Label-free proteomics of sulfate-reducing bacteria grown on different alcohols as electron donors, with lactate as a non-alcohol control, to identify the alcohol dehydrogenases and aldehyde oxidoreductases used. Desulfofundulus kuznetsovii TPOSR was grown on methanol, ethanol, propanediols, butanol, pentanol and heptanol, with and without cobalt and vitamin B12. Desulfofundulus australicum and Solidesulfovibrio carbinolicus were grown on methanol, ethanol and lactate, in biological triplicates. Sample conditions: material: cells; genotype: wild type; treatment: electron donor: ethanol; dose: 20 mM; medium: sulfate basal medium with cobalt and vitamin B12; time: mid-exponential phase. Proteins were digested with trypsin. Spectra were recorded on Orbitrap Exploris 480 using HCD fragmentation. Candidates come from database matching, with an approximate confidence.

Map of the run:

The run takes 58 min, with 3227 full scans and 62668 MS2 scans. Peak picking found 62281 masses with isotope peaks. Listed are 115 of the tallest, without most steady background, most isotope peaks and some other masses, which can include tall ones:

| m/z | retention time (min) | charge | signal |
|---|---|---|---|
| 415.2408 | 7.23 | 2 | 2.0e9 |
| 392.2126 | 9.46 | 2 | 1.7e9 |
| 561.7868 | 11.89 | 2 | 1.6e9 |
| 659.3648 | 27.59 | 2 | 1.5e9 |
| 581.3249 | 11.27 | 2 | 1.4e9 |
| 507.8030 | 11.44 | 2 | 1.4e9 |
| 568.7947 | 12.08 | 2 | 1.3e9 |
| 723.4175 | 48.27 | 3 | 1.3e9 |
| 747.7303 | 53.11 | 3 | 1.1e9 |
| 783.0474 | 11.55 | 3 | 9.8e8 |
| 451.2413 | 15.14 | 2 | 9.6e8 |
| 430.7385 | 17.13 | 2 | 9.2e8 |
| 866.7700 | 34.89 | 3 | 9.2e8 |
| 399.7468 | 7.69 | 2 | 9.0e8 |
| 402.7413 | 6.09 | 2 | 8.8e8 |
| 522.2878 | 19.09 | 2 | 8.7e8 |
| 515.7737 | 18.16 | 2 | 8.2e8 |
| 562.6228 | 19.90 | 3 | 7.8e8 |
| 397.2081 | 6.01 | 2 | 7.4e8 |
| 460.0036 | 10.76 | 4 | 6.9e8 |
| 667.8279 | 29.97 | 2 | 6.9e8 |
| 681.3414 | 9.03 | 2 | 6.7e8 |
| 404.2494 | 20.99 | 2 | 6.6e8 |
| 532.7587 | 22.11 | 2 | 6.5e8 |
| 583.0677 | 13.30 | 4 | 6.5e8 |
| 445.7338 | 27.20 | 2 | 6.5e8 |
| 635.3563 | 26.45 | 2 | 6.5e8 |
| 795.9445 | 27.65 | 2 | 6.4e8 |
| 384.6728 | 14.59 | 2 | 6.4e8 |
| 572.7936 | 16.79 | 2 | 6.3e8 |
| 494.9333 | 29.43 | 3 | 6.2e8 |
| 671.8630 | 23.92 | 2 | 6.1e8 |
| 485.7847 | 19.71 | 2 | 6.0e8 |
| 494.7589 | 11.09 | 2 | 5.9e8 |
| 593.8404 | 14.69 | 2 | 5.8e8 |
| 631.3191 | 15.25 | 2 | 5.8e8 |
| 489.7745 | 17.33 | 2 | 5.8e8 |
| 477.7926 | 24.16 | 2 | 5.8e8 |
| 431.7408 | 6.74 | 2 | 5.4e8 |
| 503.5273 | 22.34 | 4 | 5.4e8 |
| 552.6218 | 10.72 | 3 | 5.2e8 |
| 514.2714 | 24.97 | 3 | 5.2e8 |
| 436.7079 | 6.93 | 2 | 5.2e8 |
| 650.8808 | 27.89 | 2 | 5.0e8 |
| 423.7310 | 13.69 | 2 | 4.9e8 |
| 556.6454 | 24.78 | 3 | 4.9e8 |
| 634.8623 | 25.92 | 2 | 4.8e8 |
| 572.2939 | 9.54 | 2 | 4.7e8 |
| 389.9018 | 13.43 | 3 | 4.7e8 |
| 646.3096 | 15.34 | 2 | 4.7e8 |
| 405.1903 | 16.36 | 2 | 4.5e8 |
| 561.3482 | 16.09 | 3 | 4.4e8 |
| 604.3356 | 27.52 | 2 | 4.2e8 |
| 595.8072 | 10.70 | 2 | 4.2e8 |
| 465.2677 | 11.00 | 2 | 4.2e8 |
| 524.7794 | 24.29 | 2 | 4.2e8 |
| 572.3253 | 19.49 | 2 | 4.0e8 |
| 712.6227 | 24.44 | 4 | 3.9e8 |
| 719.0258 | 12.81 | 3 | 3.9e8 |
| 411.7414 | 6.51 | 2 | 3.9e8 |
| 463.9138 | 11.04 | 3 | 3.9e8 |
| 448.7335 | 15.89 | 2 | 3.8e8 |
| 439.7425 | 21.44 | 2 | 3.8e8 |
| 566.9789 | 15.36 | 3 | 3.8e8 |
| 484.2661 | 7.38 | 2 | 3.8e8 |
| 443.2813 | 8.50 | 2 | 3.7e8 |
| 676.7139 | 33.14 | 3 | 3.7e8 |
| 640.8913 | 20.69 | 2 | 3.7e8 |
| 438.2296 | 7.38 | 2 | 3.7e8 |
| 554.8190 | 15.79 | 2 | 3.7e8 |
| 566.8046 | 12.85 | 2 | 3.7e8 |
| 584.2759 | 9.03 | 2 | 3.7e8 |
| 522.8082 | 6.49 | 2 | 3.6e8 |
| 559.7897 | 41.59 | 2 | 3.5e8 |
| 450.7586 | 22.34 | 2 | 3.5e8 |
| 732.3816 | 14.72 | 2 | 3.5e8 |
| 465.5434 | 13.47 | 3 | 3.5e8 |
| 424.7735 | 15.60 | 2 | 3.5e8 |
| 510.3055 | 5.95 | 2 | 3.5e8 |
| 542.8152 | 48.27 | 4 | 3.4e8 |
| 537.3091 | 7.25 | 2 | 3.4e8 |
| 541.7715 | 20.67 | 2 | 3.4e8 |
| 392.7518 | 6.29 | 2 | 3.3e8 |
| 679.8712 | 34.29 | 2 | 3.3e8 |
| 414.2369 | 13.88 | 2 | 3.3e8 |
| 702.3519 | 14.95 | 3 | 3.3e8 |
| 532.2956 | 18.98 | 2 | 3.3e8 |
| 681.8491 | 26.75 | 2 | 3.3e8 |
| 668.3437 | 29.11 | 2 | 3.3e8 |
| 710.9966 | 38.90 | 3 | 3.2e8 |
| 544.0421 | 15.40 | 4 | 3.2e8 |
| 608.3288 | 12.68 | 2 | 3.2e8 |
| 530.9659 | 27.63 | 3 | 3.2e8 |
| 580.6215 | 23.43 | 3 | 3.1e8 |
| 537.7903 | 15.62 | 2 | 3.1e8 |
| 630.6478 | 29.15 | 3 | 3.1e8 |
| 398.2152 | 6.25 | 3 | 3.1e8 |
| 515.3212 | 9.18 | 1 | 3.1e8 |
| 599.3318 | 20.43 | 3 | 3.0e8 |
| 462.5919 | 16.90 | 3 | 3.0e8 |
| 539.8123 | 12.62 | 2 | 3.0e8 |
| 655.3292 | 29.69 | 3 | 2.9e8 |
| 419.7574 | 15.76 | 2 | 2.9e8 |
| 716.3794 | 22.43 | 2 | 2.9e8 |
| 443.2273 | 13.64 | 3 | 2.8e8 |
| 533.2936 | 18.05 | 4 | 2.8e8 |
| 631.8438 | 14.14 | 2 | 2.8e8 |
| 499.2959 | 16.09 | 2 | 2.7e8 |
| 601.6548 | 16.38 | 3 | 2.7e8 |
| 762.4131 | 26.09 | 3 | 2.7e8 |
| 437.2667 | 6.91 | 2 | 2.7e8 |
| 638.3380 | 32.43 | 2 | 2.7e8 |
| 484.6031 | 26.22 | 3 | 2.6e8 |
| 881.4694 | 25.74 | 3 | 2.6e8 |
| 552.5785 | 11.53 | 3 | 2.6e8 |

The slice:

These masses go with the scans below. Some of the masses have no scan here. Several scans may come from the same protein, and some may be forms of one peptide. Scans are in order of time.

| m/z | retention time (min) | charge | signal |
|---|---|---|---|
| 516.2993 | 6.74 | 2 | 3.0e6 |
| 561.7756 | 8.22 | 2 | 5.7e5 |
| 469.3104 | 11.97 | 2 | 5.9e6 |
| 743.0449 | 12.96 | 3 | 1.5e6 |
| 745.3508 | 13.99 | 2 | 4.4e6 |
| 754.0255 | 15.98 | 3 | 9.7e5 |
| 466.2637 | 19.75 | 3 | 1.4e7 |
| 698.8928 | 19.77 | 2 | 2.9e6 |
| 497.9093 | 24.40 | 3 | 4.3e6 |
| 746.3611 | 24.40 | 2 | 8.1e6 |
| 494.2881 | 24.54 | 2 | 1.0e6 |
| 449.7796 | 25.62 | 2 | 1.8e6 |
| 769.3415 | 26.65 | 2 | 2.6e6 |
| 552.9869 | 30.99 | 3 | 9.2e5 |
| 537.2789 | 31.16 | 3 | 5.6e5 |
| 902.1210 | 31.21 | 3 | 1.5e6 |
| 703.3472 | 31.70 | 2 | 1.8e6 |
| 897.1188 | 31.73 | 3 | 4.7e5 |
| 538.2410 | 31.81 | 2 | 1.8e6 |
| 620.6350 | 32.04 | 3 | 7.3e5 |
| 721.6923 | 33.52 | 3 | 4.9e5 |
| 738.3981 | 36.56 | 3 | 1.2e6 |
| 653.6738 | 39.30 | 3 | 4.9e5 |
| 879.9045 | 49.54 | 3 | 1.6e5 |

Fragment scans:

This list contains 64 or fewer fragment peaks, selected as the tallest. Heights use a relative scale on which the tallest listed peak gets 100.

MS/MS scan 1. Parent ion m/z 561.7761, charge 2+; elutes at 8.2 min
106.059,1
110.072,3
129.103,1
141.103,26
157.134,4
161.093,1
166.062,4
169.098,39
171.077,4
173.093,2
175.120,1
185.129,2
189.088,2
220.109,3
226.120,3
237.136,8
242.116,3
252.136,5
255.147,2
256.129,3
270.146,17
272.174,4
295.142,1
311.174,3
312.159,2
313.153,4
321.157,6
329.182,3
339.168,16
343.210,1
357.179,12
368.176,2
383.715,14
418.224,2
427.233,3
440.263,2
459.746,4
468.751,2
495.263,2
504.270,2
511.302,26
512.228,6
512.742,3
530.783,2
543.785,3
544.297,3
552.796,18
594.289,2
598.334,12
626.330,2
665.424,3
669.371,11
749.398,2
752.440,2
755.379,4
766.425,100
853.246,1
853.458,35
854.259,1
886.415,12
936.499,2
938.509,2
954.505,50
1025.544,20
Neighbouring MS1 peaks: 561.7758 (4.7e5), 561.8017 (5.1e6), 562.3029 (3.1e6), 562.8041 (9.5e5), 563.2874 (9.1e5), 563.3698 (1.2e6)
ID: VHMEDAPPAR
ID confidence: 85%
Also possible: something unlisted, probability 15%
Protein: Ribosomal protein L11 methyltransferase (prmA, A0A4P6HHA0, Solidesulfovibrio carbinolicus)
Fragment ions:
511.302	y5
886.415	y8
237.136	b2
755.379	y7
110.072	immonium H
440.263	y4
368.176	b3
626.330	y6
175.120	y1
343.210	y3

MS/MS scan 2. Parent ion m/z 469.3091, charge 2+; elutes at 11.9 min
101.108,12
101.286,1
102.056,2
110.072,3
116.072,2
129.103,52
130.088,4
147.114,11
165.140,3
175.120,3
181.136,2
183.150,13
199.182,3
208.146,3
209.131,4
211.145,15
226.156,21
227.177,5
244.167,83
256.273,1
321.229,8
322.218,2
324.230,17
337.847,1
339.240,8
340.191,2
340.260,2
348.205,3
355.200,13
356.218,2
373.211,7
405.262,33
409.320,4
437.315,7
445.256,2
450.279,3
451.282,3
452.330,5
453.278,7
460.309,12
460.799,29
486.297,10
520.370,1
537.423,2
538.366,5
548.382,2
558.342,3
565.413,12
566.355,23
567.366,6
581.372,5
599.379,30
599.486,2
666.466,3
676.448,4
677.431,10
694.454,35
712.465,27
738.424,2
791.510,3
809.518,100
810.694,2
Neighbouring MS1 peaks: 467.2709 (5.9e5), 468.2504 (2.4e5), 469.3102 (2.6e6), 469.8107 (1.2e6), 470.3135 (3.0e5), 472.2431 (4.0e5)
ID: KPILIEPK
ID confidence: 99%
Also possible: none found
Protein: Ribosomal protein L11 methyltransferase (prmA, A0A4P6HHA0, Solidesulfovibrio carbinolicus)
Fragment ions:
809.518	y7
244.167	y2
129.103	y1-H2O
694.454	b6
405.262	y7²⁺
599.379	y5
460.799	precursor-NH3²⁺
712.465	y6
566.355	int PILIE
226.156	b2
324.230	int PIL
211.145	int PI
183.150	int PI-CO
355.200	y3-H2O
460.309	precursor-H2O²⁺
101.108	a1
565.413	b5
147.114	y1
486.297	y4
677.431	b6-NH3
321.229	b3-H2O
339.240	b3
437.315	int PILI
373.211	y3
452.330	b4
227.177	int IL
581.372	y5-H2O
676.448	b6-H2O
209.131	b2-NH3
130.088	y1-NH3
208.146	b2-H2O
199.182	int IL-CO
791.510	b7
102.056	immonium E
548.382	b5-NH3
340.191	int IEP
356.218	int LIE
322.218	b3-NH3
340.260	int ILI

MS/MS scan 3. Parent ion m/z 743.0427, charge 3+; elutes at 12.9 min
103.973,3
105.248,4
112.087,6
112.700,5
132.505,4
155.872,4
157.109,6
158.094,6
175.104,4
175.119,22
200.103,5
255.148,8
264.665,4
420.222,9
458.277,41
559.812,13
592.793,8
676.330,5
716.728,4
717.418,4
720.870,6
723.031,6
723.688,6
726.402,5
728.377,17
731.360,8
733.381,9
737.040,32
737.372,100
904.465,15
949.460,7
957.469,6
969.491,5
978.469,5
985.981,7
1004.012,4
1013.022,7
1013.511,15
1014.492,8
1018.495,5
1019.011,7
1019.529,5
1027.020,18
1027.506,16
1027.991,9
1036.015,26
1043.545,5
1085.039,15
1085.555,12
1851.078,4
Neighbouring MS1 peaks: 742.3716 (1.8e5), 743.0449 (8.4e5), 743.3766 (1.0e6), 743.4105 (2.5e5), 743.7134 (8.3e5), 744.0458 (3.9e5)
ID: no peptide assigned

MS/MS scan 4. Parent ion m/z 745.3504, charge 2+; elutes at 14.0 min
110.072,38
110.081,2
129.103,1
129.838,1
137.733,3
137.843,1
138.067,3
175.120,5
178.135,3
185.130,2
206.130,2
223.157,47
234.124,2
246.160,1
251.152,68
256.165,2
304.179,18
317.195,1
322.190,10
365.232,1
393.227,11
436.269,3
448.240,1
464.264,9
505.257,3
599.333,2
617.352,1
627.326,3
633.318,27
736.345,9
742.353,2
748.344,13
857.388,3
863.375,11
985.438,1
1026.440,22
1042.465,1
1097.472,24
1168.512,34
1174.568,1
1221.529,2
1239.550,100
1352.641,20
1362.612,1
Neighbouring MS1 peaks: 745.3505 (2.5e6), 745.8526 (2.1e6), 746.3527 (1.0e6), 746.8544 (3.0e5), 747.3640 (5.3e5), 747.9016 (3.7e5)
ID: HLAGGS[-18.0106]DGGPAFFM[+15.9949]K
ID confidence: 30%
Also possible: something unlisted, probability 70%
Protein: WD40 repeat domain-containing protein (C3Y92_08120, A0A4P6HKN5, Solidesulfovibrio carbinolicus), if the peptide is right
Fragment ions:
1239.550	y13
251.152	b2
223.157	a2
110.072	immonium H
1168.512	y12
1352.641	y14
304.179	b3-H2O
322.190	b3
736.345	precursor-H2O²⁺
505.257	b6
185.130	int LA
1221.529	y13-H2O
129.103	y1-H2O
985.438	y9

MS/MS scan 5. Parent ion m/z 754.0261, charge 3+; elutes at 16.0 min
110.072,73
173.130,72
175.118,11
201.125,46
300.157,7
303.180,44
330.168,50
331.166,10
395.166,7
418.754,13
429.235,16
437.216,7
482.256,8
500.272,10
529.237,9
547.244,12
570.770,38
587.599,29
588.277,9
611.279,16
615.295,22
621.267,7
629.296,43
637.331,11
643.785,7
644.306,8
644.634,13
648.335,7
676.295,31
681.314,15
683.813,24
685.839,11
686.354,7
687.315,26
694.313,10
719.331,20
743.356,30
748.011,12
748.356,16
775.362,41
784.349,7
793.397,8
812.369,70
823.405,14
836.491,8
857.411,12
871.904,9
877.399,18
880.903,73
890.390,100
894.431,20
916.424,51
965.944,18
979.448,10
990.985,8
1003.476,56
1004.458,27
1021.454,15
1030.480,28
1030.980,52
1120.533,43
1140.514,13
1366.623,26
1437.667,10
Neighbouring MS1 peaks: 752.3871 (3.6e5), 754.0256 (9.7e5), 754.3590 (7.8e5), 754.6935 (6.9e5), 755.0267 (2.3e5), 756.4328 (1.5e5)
ID: TVEVAHGEAPEHLDVEEDGAR
ID confidence: 99%
Also possible: none found
Protein: RlmI/RlmK family 23S rRNA methyltransferase (C3Y92_00465, A0A4V0YQC2, Solidesulfovibrio carbinolicus)
Fragment ions:
890.390	y8
110.072	immonium H
880.903	y16²⁺
173.130	a2
812.369	y15²⁺
1003.476	y9
1030.980	y19²⁺+i
916.424	y17²⁺
330.168	b3
201.125	b2
303.180	y3
629.296	b12²⁺
1120.533	b11
775.362	y7
570.770	y10²⁺
676.295	y6
743.356	b14²⁺
1030.480	y19²⁺
1366.623	y12
687.315	y19³⁺
683.813	y12²⁺
719.331	y13²⁺
894.431	b9
965.944	y18²⁺
748.356	precursor-NH3³⁺
429.235	b4
1021.454	y19-H2O²⁺
823.405	b8
1140.514	y10
547.244	y5
857.411	b16²⁺
748.011	precursor-H2O³⁺
637.331	b6
685.839	b13²⁺
175.118	y1
979.448	b18²⁺
1437.667	y13
500.272	b5
871.904	y16-H2O²⁺
529.237	y5-H2O
644.306	y18³⁺
482.256	b5-H2O
395.166	int AHGE
300.157	int EVA
437.216	int EVAH

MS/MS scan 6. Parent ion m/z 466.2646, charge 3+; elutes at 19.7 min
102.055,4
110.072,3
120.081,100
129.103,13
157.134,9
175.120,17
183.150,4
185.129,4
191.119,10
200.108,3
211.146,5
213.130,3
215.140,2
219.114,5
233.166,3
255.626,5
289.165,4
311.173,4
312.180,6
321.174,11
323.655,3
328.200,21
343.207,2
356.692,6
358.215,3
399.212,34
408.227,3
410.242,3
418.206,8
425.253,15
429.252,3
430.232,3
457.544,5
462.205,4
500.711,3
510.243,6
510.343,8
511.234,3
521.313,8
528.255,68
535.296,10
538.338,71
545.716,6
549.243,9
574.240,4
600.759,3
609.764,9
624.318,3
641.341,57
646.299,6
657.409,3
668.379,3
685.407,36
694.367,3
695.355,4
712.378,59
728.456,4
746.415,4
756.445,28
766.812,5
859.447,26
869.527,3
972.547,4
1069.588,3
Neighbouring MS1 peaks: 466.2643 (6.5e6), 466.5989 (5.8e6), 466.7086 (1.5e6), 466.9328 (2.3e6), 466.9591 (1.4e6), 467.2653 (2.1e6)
ID: KGAAPLFALESHR
ID confidence: 99%
Also possible: none found
Protein: WD40 repeat domain-containing protein (C3Y92_08120, A0A4P6HKN5, Solidesulfovibrio carbinolicus)
Fragment ions:
120.081	immonium F
538.338	b6
528.255	y4
712.378	y6
641.341	y5
685.407	b7
399.212	y3
756.445	b8
859.447	y7
328.200	b4
175.120	y1
425.253	b5
321.174	y5²⁺
535.296	y9²⁺
191.119	int FA-CO
157.134	int AL-CO
521.313	b6-NH3
510.343	a6
312.180	y2
356.692	y6²⁺
510.243	y4-H2O
255.626	y4-H2O²⁺
211.146	int PL
219.114	int FA
102.055	immonium E
183.150	int PL-CO
311.173	b4-NH3
185.129	int AL
695.355	y6-NH3
511.234	y4-NH3
110.072	immonium H
200.108	y3²⁺
213.130	b5²⁺
668.379	b7-NH3
430.232	y7²⁺
358.215	int PLF
429.252	int APLF
1069.588	y9
657.409	a7
408.227	b5-NH3
624.318	y5-NH3
869.527	b9
694.367	y6-H2O
343.207	b7²⁺

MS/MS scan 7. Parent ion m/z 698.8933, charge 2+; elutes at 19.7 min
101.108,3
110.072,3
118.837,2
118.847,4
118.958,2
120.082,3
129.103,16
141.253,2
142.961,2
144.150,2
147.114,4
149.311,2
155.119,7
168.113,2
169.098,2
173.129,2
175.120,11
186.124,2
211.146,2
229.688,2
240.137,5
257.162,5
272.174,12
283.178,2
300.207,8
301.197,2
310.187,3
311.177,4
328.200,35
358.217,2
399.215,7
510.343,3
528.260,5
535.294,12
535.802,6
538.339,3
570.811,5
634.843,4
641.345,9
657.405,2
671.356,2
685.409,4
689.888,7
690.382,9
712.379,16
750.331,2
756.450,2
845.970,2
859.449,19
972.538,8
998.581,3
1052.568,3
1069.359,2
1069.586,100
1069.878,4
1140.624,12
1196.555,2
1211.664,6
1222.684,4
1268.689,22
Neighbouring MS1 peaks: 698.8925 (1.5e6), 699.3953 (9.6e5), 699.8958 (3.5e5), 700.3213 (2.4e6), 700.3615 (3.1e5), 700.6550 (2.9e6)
The same neutral mass as scan 6, in a different charge state and at about the same time. The peaks in common include that scan's y1, y3, y4, y5, y6, y7, y9 and y9²⁺.
ID: KGAAPLFALESHR
ID confidence: 99%
Also possible: none found
Protein: WD40 repeat domain-containing protein (C3Y92_08120, A0A4P6HKN5, Solidesulfovibrio carbinolicus)
Fragment ions:
1069.586	y9
328.200	b4
1268.689	y12
859.449	y7
712.379	y6
1140.624	y10
535.294	y9²⁺
175.120	y1
690.382	precursor-NH3²⁺
641.345	y5
300.207	a4
972.538	y8
689.888	precursor-H2O²⁺
399.215	y3
1211.664	y11
528.260	y4
257.162	b3
570.811	y10²⁺
240.137	b3-NH3
634.843	y12²⁺
311.177	b4-NH3
1222.684	b12
685.409	b7
1052.568	y9-NH3
120.082	immonium F
310.187	b4-H2O
538.339	b6
998.581	b10
110.072	immonium H
101.108	a1
510.343	a6
756.450	b8
186.124	b2
168.113	b2-H2O
169.098	b2-NH3
211.146	int PL
358.217	int PLF

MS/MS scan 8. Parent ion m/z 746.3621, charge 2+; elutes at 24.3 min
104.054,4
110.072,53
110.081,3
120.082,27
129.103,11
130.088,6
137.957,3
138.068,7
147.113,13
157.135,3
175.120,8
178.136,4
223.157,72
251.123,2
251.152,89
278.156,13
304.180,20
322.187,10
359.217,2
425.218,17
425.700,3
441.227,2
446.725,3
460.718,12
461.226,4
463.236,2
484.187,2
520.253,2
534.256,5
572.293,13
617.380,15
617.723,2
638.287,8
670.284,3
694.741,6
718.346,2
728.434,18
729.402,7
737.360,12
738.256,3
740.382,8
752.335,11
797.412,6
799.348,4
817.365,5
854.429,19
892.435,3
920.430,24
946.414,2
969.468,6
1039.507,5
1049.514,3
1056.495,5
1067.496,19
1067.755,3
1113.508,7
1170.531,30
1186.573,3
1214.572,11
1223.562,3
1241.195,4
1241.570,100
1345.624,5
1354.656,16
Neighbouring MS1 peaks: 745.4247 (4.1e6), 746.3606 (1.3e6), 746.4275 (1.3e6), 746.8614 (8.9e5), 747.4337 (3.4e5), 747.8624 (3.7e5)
ID: HLAGGSDGGPAFFMK
ID confidence: 99%
Also possible: none found
Protein: WD40 repeat domain-containing protein (C3Y92_08120, A0A4P6HKN5, Solidesulfovibrio carbinolicus)
Fragment ions:
1241.570	y13
251.152	b2
223.157	a2
110.072	immonium H
1170.531	y12
120.082	immonium F
920.430	b11
304.180	b3-H2O
1067.496	b12
854.429	y8
425.218	y3
1354.656	y14
147.113	y1
278.156	y2
572.293	y4
737.360	precursor-H2O²⁺
460.718	b11²⁺
1214.572	b13
752.335	b9
129.103	y1-H2O
322.187	b3
740.382	y6
638.287	b7
1113.508	y11
130.088	y1-NH3
969.468	y9
797.412	y7
534.256	b12²⁺
1345.624	b14
1039.507	a12
1056.495	y10
104.054	immonium M
892.435	a11
1186.573	a13
1223.562	y13-H2O
463.236	int PAFF

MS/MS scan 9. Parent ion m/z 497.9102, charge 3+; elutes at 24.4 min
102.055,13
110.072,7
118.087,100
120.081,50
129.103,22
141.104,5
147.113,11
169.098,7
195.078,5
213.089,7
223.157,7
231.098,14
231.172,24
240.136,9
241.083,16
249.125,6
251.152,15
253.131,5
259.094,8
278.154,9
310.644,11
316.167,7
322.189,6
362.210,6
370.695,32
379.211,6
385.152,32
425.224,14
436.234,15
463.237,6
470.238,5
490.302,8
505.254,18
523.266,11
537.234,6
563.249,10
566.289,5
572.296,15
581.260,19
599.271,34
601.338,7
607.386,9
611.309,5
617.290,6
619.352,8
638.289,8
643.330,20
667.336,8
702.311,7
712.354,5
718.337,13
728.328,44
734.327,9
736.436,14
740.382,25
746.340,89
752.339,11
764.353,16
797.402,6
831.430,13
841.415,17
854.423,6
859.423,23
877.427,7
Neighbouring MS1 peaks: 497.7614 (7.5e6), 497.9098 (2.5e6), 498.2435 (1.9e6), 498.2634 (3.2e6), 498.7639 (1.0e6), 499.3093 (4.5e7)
Same neutral mass as scan 8, at another charge and at about the same time. Recurring here: scan 8's b9, y1, y2, y3, y4, y6, y7 and y8.
ID: HLAGGSDGGPAFFMK
ID confidence: 99%
Also possible: none found
Protein: WD40 repeat domain-containing protein (C3Y92_08120, A0A4P6HKN5, Solidesulfovibrio carbinolicus)
Fragment ions:
120.081	immonium F
370.695	y6²⁺
740.382	y6
129.103	y1-H2O
643.330	y5
505.254	b6-H2O
436.234	b5
251.152	b2
572.296	y4
425.224	y3
523.266	b6
147.113	y1
310.644	b7-H2O²⁺
752.339	b9
734.327	b9-H2O
278.154	y2
638.289	b7
110.072	immonium H
223.157	a2
316.167	int PAF
854.423	y8
379.211	b4
322.189	b3
797.402	y7
463.237	int PAFF
253.131	b6-H2O²⁺

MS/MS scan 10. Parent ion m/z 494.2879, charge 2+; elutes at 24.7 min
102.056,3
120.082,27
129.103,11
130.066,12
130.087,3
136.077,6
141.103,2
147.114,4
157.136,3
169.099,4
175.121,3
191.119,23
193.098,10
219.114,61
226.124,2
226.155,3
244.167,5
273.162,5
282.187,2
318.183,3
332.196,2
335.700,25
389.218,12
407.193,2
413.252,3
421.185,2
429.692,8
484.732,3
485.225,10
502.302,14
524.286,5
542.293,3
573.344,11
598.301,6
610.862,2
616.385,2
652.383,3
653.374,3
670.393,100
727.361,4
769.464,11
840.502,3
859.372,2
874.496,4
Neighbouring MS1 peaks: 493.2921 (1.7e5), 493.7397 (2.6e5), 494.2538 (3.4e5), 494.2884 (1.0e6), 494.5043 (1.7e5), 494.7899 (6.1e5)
ID: FAVPALGGQK
ID confidence: 99%
Also possible: none found
Protein: RlmI/RlmK family 23S rRNA methyltransferase (C3Y92_00465, A0A4V0YQC2, Solidesulfovibrio carbinolicus)
Fragment ions:
670.393	y7
219.114	b2
120.082	immonium F
335.700	y7²⁺
191.119	a2
502.302	y5
389.218	y4
769.464	y8
129.103	y1-H2O
573.344	y6
524.286	int PALGGQ
169.099	int PA
147.114	y1
840.502	y9
653.374	y7-NH3
318.183	b3
130.087	y1-NH3
141.103	int PA-CO
332.196	y3

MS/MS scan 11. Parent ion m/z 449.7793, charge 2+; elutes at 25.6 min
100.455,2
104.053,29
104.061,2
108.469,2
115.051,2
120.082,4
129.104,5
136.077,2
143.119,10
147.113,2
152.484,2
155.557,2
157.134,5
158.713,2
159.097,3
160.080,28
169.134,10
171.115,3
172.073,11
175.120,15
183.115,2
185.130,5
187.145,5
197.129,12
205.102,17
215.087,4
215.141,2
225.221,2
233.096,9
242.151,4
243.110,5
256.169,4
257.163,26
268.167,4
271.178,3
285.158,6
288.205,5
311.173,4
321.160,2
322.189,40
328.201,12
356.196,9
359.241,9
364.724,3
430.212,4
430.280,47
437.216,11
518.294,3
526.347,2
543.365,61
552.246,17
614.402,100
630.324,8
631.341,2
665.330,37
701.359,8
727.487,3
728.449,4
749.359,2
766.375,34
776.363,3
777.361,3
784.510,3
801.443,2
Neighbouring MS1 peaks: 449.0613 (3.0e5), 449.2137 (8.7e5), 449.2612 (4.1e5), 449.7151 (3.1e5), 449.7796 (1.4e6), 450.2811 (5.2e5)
ID: GGGLALAALR
ID confidence: 99%
Also possible: none found
Protein: Deacylase (C3Y92_17405, A0A4P6HNT9, Solidesulfovibrio carbinolicus)
Fragment ions:
614.402	y6
543.365	y5
430.280	y4
257.163	a4
175.120	y1
328.201	a5
172.073	b3
359.241	y3
356.196	b5
285.158	b4
288.205	y2
256.169	int ALA
242.151	int GLA
271.178	y2-NH3
727.487	y7
784.510	y8
115.051	b2

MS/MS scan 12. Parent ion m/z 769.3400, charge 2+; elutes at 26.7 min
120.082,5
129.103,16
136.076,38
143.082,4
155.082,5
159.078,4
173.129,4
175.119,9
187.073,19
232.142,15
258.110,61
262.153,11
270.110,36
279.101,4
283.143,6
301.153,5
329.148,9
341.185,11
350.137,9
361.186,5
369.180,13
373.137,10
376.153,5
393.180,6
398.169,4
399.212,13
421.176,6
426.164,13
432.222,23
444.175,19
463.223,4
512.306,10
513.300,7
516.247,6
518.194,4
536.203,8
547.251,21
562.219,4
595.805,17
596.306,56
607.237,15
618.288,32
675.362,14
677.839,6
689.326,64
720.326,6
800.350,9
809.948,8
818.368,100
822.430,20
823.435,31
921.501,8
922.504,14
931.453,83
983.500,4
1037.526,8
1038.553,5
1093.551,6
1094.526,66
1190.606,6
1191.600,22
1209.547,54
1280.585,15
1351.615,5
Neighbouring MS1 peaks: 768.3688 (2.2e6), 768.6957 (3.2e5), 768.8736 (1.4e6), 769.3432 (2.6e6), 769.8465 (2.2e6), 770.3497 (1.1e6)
ID: ADAADYLEAADAEGR
ID confidence: 90%
Also possible: none found
Protein: RlmI/RlmK family 23S rRNA methyltransferase (C3Y92_00465, A0A4V0YQC2, Solidesulfovibrio carbinolicus)
Fragment ions:
818.368	y8
931.453	y9
1094.526	y10
689.326	y7
258.110	b3
1209.547	y11
136.076	immonium Y
618.288	y6
432.222	y4
547.251	y5
187.073	b2
444.175	b5
607.237	b6
232.142	y2
1280.585	y12
426.164	b5-H2O
373.137	int DAAD
329.148	b4
175.119	y1
800.350	y8-H2O
350.137	int ADY
720.326	b7
421.176	int AADY
301.153	a4
1351.615	y13
361.186	y3
279.101	int DY
143.082	int AA
159.078	a2
463.223	int ADYL

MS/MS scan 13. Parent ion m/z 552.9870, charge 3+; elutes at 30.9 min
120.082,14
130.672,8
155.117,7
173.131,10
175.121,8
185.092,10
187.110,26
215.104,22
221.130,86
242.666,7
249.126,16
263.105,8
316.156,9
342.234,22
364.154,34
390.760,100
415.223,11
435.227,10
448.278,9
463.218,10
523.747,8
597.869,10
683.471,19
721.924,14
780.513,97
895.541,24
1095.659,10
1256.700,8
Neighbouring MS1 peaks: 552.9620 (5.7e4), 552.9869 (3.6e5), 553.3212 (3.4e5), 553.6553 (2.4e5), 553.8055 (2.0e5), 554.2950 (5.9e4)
ID: TFDVVSLDPPALVKR
ID confidence: 99%
Also possible: none found
Protein: RlmI/RlmK family 23S rRNA methyltransferase (C3Y92_00465, A0A4V0YQC2, Solidesulfovibrio carbinolicus)
Fragment ions:
390.760	y7²⁺
780.513	y7
221.130	a2
364.154	b3
187.110	int VS
895.541	y8
215.104	int DV
342.234	y6²⁺
249.126	b2
120.082	immonium F
415.223	int VSLD
463.218	b4
1095.659	y10
597.869	y11²⁺
435.227	a4
448.278	y8²⁺
263.105	int FD
175.121	y1

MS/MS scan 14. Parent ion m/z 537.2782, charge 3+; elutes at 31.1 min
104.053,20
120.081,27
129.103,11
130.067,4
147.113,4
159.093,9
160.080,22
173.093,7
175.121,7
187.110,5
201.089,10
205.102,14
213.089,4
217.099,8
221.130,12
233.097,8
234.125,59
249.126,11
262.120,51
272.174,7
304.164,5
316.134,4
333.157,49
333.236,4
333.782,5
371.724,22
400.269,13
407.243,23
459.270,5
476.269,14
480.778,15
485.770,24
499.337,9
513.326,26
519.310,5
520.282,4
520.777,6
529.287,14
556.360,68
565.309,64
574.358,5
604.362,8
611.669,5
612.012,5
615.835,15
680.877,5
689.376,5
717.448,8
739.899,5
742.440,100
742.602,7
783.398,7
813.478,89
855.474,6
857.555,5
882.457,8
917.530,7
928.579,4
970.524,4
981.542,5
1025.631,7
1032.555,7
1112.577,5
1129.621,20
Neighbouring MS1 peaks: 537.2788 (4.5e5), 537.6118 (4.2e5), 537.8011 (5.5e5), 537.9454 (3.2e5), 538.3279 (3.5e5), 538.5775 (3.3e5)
ID: MTFTPDAELKGLMR
ID confidence: 99%
Also possible: none found
Protein: WD40 repeat domain-containing protein (C3Y92_08120, A0A4P6HKN5, Solidesulfovibrio carbinolicus)
Fragment ions:
565.309	y10²⁺
120.081	immonium F
1129.621	y10
104.053	immonium M
615.835	y11²⁺
476.269	y4
205.102	a2
233.097	b2
717.448	y6
604.362	y5
1032.555	y9
917.530	y8
175.121	y1
1112.577	y10-NH3
459.270	y8²⁺
689.376	y12²⁺
739.899	y13²⁺

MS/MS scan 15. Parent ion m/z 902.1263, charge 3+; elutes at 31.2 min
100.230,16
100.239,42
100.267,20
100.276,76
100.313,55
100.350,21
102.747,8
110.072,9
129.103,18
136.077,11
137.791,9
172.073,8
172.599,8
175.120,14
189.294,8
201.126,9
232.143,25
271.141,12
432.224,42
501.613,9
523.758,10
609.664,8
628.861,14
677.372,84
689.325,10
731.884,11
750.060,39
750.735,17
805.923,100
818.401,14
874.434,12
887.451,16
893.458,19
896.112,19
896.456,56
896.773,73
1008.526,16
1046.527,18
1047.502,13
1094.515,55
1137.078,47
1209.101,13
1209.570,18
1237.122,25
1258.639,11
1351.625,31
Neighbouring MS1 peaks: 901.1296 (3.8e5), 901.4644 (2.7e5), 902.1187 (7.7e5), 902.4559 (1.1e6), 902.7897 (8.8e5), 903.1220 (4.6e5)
Relative to scan 12, this peptide measures about 1166.69 Da heavier. Shared peaks include that scan's y1, y2, y4, y7, y10, y11 and y13.
ID: NGVADRVTVVRADAADYLEAADAEGR
ID confidence: 90%
Also possible: none found
Protein: RlmI/RlmK family 23S rRNA methyltransferase (C3Y92_00465, A0A4V0YQC2, Solidesulfovibrio carbinolicus)
Fragment ions:
805.923	b16²⁺
677.372	b13²⁺
896.456	precursor-NH3³⁺
1094.515	y10
1137.078	b22²⁺
432.224	y4
1351.625	y13
232.143	y2
1237.122	b24²⁺
896.112	precursor-H2O³⁺
1209.570	y11
1046.527	y20²⁺
887.451	b17²⁺
1008.526	b19²⁺
175.120	y1
1209.101	y23-NH3²⁺
271.141	b3
136.077	immonium Y
1258.639	y24-NH3²⁺
689.325	y7
201.126	int VT
172.073	b2

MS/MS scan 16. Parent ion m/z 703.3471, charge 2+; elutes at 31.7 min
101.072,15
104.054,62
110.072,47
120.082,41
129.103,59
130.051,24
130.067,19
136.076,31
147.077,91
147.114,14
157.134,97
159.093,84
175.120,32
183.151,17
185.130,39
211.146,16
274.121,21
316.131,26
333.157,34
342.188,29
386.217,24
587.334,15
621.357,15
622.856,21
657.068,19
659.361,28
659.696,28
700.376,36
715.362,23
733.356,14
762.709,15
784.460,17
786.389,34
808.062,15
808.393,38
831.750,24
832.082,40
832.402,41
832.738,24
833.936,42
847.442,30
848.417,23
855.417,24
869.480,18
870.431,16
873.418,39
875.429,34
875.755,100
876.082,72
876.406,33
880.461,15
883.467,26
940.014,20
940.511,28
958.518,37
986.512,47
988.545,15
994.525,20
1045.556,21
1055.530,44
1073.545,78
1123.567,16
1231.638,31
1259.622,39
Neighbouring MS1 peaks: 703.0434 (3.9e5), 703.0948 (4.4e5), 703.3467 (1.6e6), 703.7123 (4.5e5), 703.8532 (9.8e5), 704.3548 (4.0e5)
ID: RVSGEWASLSWQ
ID confidence: 90%
Also possible: none found
Protein: Ribosomal protein L11 methyltransferase (prmA, A0A4P6HHA0, Solidesulfovibrio carbinolicus)
Fragment ions:
147.077	y1
159.093	immonium W
1073.545	b10
986.512	b9
1055.530	b10-H2O
1259.622	b11
873.418	b8
958.518	a9
333.157	y2
786.389	b7
316.131	y2-NH3
130.051	y1-NH3
855.417	b8-H2O
715.362	b6
101.072	immonium Q

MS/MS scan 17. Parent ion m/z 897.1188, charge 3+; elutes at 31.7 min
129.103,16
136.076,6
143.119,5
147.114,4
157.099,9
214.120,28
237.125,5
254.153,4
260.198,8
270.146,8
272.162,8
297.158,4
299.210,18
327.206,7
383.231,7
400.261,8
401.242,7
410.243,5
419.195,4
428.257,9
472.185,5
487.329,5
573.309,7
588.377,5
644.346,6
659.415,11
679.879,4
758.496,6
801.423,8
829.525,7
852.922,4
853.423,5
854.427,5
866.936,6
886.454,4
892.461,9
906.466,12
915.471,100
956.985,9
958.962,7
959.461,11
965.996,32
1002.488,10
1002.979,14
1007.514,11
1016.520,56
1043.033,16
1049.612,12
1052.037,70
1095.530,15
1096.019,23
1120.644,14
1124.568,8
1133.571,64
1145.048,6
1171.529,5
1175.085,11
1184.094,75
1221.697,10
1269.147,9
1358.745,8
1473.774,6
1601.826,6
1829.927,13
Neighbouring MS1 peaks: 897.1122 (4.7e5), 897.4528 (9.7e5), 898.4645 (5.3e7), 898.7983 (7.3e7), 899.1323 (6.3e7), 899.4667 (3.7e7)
ID: VTSLVWSPDGRHLAGGSDGGPAFFMK
ID confidence: 90%
Also possible: none found
Protein: WD40 repeat domain-containing protein (C3Y92_08120, A0A4P6HKN5, Solidesulfovibrio carbinolicus)
Fragment ions:
129.103	y1-H2O
1095.530	y21²⁺
959.461	y19²⁺+i
1002.488	y20²⁺
270.146	b3-H2O
383.231	b4-H2O
958.962	y19²⁺
401.242	b4
1145.048	y22²⁺
854.427	y8
853.423	y17²⁺+i
147.114	y1
852.922	y17²⁺

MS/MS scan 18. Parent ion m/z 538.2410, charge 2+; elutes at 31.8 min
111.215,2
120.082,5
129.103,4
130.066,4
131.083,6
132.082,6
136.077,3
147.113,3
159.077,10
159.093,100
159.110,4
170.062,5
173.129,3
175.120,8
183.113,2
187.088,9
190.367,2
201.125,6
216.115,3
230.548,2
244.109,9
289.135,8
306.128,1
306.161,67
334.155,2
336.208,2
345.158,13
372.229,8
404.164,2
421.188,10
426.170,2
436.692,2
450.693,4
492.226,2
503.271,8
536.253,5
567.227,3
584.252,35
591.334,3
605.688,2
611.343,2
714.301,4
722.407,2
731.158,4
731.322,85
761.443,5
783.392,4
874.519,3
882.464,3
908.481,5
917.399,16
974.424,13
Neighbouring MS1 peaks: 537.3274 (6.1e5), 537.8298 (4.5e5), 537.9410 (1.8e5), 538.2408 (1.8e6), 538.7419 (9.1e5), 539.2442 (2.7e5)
ID: TGWFYDMR
ID confidence: 99%
Also possible: none found
Protein: RlmI/RlmK family 23S rRNA methyltransferase (C3Y92_00465, A0A4V0YQC2, Solidesulfovibrio carbinolicus)
Fragment ions:
159.093	immonium W
731.322	y5
306.161	y2
584.252	y4
917.399	y6
974.424	y7
345.158	b3
159.077	b2
421.188	y3
244.109	int GW
289.135	y2-NH3
175.120	y1
131.083	a2
120.082	immonium F
450.693	y6-NH3²⁺
714.301	y5-NH3
216.115	int GW-CO
136.077	immonium Y
567.227	y4-NH3
404.164	y3-NH3
492.226	b4
426.170	int FYD
334.155	int WF

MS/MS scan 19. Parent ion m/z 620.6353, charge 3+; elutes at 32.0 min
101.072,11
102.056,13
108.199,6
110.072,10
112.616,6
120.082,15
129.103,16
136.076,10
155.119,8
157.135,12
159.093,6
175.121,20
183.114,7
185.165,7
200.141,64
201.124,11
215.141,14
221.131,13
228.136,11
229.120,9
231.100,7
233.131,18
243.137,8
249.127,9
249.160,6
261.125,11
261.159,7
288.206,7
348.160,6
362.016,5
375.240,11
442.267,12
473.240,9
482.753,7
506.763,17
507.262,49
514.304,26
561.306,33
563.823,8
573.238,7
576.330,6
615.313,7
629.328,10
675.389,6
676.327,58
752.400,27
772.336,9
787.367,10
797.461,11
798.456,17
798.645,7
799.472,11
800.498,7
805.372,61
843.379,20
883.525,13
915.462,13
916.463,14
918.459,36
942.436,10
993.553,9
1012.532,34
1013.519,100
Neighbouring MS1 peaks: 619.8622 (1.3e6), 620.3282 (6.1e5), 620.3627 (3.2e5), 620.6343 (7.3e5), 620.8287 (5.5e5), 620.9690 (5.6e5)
ID: AAQGWEEAVLEDGETVR
ID confidence: 99%
Also possible: none found
Protein: Ribosomal protein L11 methyltransferase (prmA, A0A4P6HHA0, Solidesulfovibrio carbinolicus)
Fragment ions:
805.372	y7
676.327	y6
918.459	y8
561.306	y5
175.121	y1
843.379	b8
102.056	immonium E
101.072	immonium Q
375.240	y3
787.367	y7-H2O
942.436	b9
772.336	b7
159.093	immonium W

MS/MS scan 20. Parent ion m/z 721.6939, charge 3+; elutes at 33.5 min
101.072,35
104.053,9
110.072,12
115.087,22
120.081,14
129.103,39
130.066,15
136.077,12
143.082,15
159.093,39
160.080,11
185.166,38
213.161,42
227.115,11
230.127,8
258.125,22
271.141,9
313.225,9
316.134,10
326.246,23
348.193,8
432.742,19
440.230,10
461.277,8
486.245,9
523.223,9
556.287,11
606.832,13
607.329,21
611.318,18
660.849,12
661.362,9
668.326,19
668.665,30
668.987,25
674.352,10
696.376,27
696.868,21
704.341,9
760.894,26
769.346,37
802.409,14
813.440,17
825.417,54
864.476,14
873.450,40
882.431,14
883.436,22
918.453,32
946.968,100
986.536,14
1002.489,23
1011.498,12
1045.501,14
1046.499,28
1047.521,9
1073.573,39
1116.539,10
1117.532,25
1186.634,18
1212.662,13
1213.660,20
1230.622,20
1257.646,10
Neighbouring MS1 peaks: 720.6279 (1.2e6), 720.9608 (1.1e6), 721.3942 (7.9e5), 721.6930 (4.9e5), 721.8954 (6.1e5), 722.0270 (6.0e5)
ID: AAQGWEEAVLEDGETVRFR
ID confidence: 99%
Also possible: none found
Protein: Ribosomal protein L11 methyltransferase (prmA, A0A4P6HHA0, Solidesulfovibrio carbinolicus)
Fragment ions:
946.968	y16²⁺
825.417	y14²⁺
159.093	immonium W
101.072	immonium Q
918.453	y15²⁺
1046.499	y18²⁺
696.376	y12²⁺
760.894	y13²⁺
1002.489	y17-NH3²⁺
115.087	a2
432.742	y7²⁺
611.318	y10²⁺
143.082	b2
864.476	y7
120.081	immonium F
660.849	y11²⁺
271.141	b3
Probably co-isolated: VILAYLGEEGGLHA/2 at m/z 721.40, with b2 213.161, y2 227.115, b3 326.246, y9 882.431, y10 1045.501, y11 1116.539

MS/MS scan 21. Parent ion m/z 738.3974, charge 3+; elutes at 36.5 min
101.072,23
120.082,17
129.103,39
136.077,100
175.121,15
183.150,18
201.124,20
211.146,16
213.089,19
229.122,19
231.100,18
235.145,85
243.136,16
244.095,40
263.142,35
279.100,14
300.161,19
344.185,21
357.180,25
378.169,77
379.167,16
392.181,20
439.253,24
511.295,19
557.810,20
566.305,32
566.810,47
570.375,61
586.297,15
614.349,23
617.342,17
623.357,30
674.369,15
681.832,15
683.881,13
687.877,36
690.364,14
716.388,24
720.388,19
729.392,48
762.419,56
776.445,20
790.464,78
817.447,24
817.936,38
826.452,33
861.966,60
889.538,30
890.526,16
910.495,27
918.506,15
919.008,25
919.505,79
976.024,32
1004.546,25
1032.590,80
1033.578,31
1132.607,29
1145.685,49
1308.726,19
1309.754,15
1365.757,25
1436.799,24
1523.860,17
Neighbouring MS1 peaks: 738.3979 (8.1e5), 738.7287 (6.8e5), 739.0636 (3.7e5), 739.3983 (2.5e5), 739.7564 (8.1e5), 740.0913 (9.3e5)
ID: VYDLAQSAGYLLEGYPAKVR
ID confidence: 99%
Also possible: none found
Protein: WD40 repeat domain-containing protein (C3Y92_08120, A0A4P6HKN5, Solidesulfovibrio carbinolicus)
Fragment ions:
136.077	immonium Y
235.145	a2
1032.590	y9
919.505	y8
790.464	y7
378.169	b3
570.375	y5
861.966	y16²⁺
762.419	y14²⁺
1145.685	y10
817.936	y15-NH3²⁺
263.142	b2
826.452	y15²⁺
976.024	y18²⁺
919.008	y17²⁺+i
1365.757	y12
817.447	y15-H2O²⁺
1436.799	y13
101.072	immonium Q
201.124	int DL-CO
392.181	int YDL
1308.726	y11
229.122	int DL
243.136	int LE
379.167	int SAGY
674.369	y12-H2O²⁺
175.121	y1
918.506	y17²⁺
279.100	int YD

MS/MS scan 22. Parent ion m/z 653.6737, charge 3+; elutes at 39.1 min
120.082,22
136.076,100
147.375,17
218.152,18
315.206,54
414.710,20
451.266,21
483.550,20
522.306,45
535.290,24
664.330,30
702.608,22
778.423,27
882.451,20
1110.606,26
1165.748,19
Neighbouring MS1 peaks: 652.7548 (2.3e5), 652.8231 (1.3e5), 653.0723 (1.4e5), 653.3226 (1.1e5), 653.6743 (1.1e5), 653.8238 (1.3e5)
ID: VYDLAQSAGYLLEGYPAK selected as M+1
ID confidence: 60%
Also possible: something unlisted, probability 40%
Protein: WD40 repeat domain-containing protein (C3Y92_08120, A0A4P6HKN5, Solidesulfovibrio carbinolicus), if the peptide is right
Fragment ions:
136.076	immonium Y
315.206	y3
664.330	y6
535.290	y5
218.152	y2

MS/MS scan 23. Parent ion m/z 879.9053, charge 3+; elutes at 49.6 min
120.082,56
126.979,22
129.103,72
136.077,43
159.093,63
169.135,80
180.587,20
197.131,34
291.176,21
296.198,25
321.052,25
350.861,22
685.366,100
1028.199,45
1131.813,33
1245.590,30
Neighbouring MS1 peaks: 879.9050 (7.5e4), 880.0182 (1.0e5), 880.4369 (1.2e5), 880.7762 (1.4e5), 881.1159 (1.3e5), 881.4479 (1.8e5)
ID: unassigned

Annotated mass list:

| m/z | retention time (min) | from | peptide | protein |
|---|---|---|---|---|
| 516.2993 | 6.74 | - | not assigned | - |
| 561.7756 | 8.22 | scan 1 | VHMEDAPPAR | prmA |
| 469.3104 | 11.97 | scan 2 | KPILIEPK | prmA |
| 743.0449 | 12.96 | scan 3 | not assigned | - |
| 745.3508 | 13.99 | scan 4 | HLAGGS[-18.0106]DGGPAFFM[+15.9949]K (only a guess) | WD40 repeat domain-containing protein (A0A4P6HKN5), if the peptide is right |
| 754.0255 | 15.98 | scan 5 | TVEVAHGEAPEHLDVEEDGAR | RlmI/RlmK family 23S rRNA methyltransferase (A0A4V0YQC2) |
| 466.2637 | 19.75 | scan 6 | KGAAPLFALESHR | WD40 repeat domain-containing protein (A0A4P6HKN5) |
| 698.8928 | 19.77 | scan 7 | KGAAPLFALESHR | WD40 repeat domain-containing protein (A0A4P6HKN5) |
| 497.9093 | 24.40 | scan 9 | HLAGGSDGGPAFFMK | WD40 repeat domain-containing protein (A0A4P6HKN5) |
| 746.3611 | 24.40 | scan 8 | HLAGGSDGGPAFFMK | WD40 repeat domain-containing protein (A0A4P6HKN5) |
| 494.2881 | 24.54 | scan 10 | FAVPALGGQK | RlmI/RlmK family 23S rRNA methyltransferase (A0A4V0YQC2) |
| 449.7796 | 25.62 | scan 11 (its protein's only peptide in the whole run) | GGGLALAALR | Deacylase (A0A4P6HNT9) (rests on one peptide) |
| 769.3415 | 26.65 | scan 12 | ADAADYLEAADAEGR | RlmI/RlmK family 23S rRNA methyltransferase (A0A4V0YQC2) |
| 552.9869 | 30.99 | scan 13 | TFDVVSLDPPALVKR | RlmI/RlmK family 23S rRNA methyltransferase (A0A4V0YQC2) |
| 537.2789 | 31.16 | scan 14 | MTFTPDAELKGLMR | WD40 repeat domain-containing protein (A0A4P6HKN5) |
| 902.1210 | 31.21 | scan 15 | NGVADRVTVVRADAADYLEAADAEGR | RlmI/RlmK family 23S rRNA methyltransferase (A0A4V0YQC2) |
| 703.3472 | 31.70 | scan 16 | RVSGEWASLSWQ | prmA |
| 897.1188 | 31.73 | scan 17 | VTSLVWSPDGRHLAGGSDGGPAFFMK | WD40 repeat domain-containing protein (A0A4P6HKN5) |
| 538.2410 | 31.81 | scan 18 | TGWFYDMR | RlmI/RlmK family 23S rRNA methyltransferase (A0A4V0YQC2) |
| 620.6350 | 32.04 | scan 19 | AAQGWEEAVLEDGETVR | prmA |
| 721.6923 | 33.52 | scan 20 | AAQGWEEAVLEDGETVRFR | prmA |
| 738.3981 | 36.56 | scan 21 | VYDLAQSAGYLLEGYPAKVR | WD40 repeat domain-containing protein (A0A4P6HKN5) |
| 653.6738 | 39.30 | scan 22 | VYDLAQSAGYLLEGYPAK selected as M+1 (uncertain) | WD40 repeat domain-containing protein (A0A4P6HKN5), if the peptide is right |
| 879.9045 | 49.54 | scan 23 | not assigned | - |

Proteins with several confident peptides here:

- Scans 1, 2, 16, 19 and 20: 5 peptides of Ribosomal protein L11 methyltransferase (prmA, A0A4P6HHA0, Solidesulfovibrio carbinolicus). These scans cover residues 29-57, 115-122 and 275-286 of its 286 residues.
- Scans 5, 10, 12, 13, 15 and 18: 6 peptides of RlmI/RlmK family 23S rRNA methyltransferase (C3Y92_00465, A0A4V0YQC2, Solidesulfovibrio carbinolicus). These scans cover residues 171-209 and 266-306 of its 397 residues.
- Scans 6, 7, 8, 9, 14, 17 and 21: 5 peptides of WD40 repeat domain-containing protein (C3Y92_08120, A0A4P6HKN5, Solidesulfovibrio carbinolicus). These scans cover residues 1-14, 205-224 and 299-337 of its 339 residues. Scans 4 and 22 may belong here too.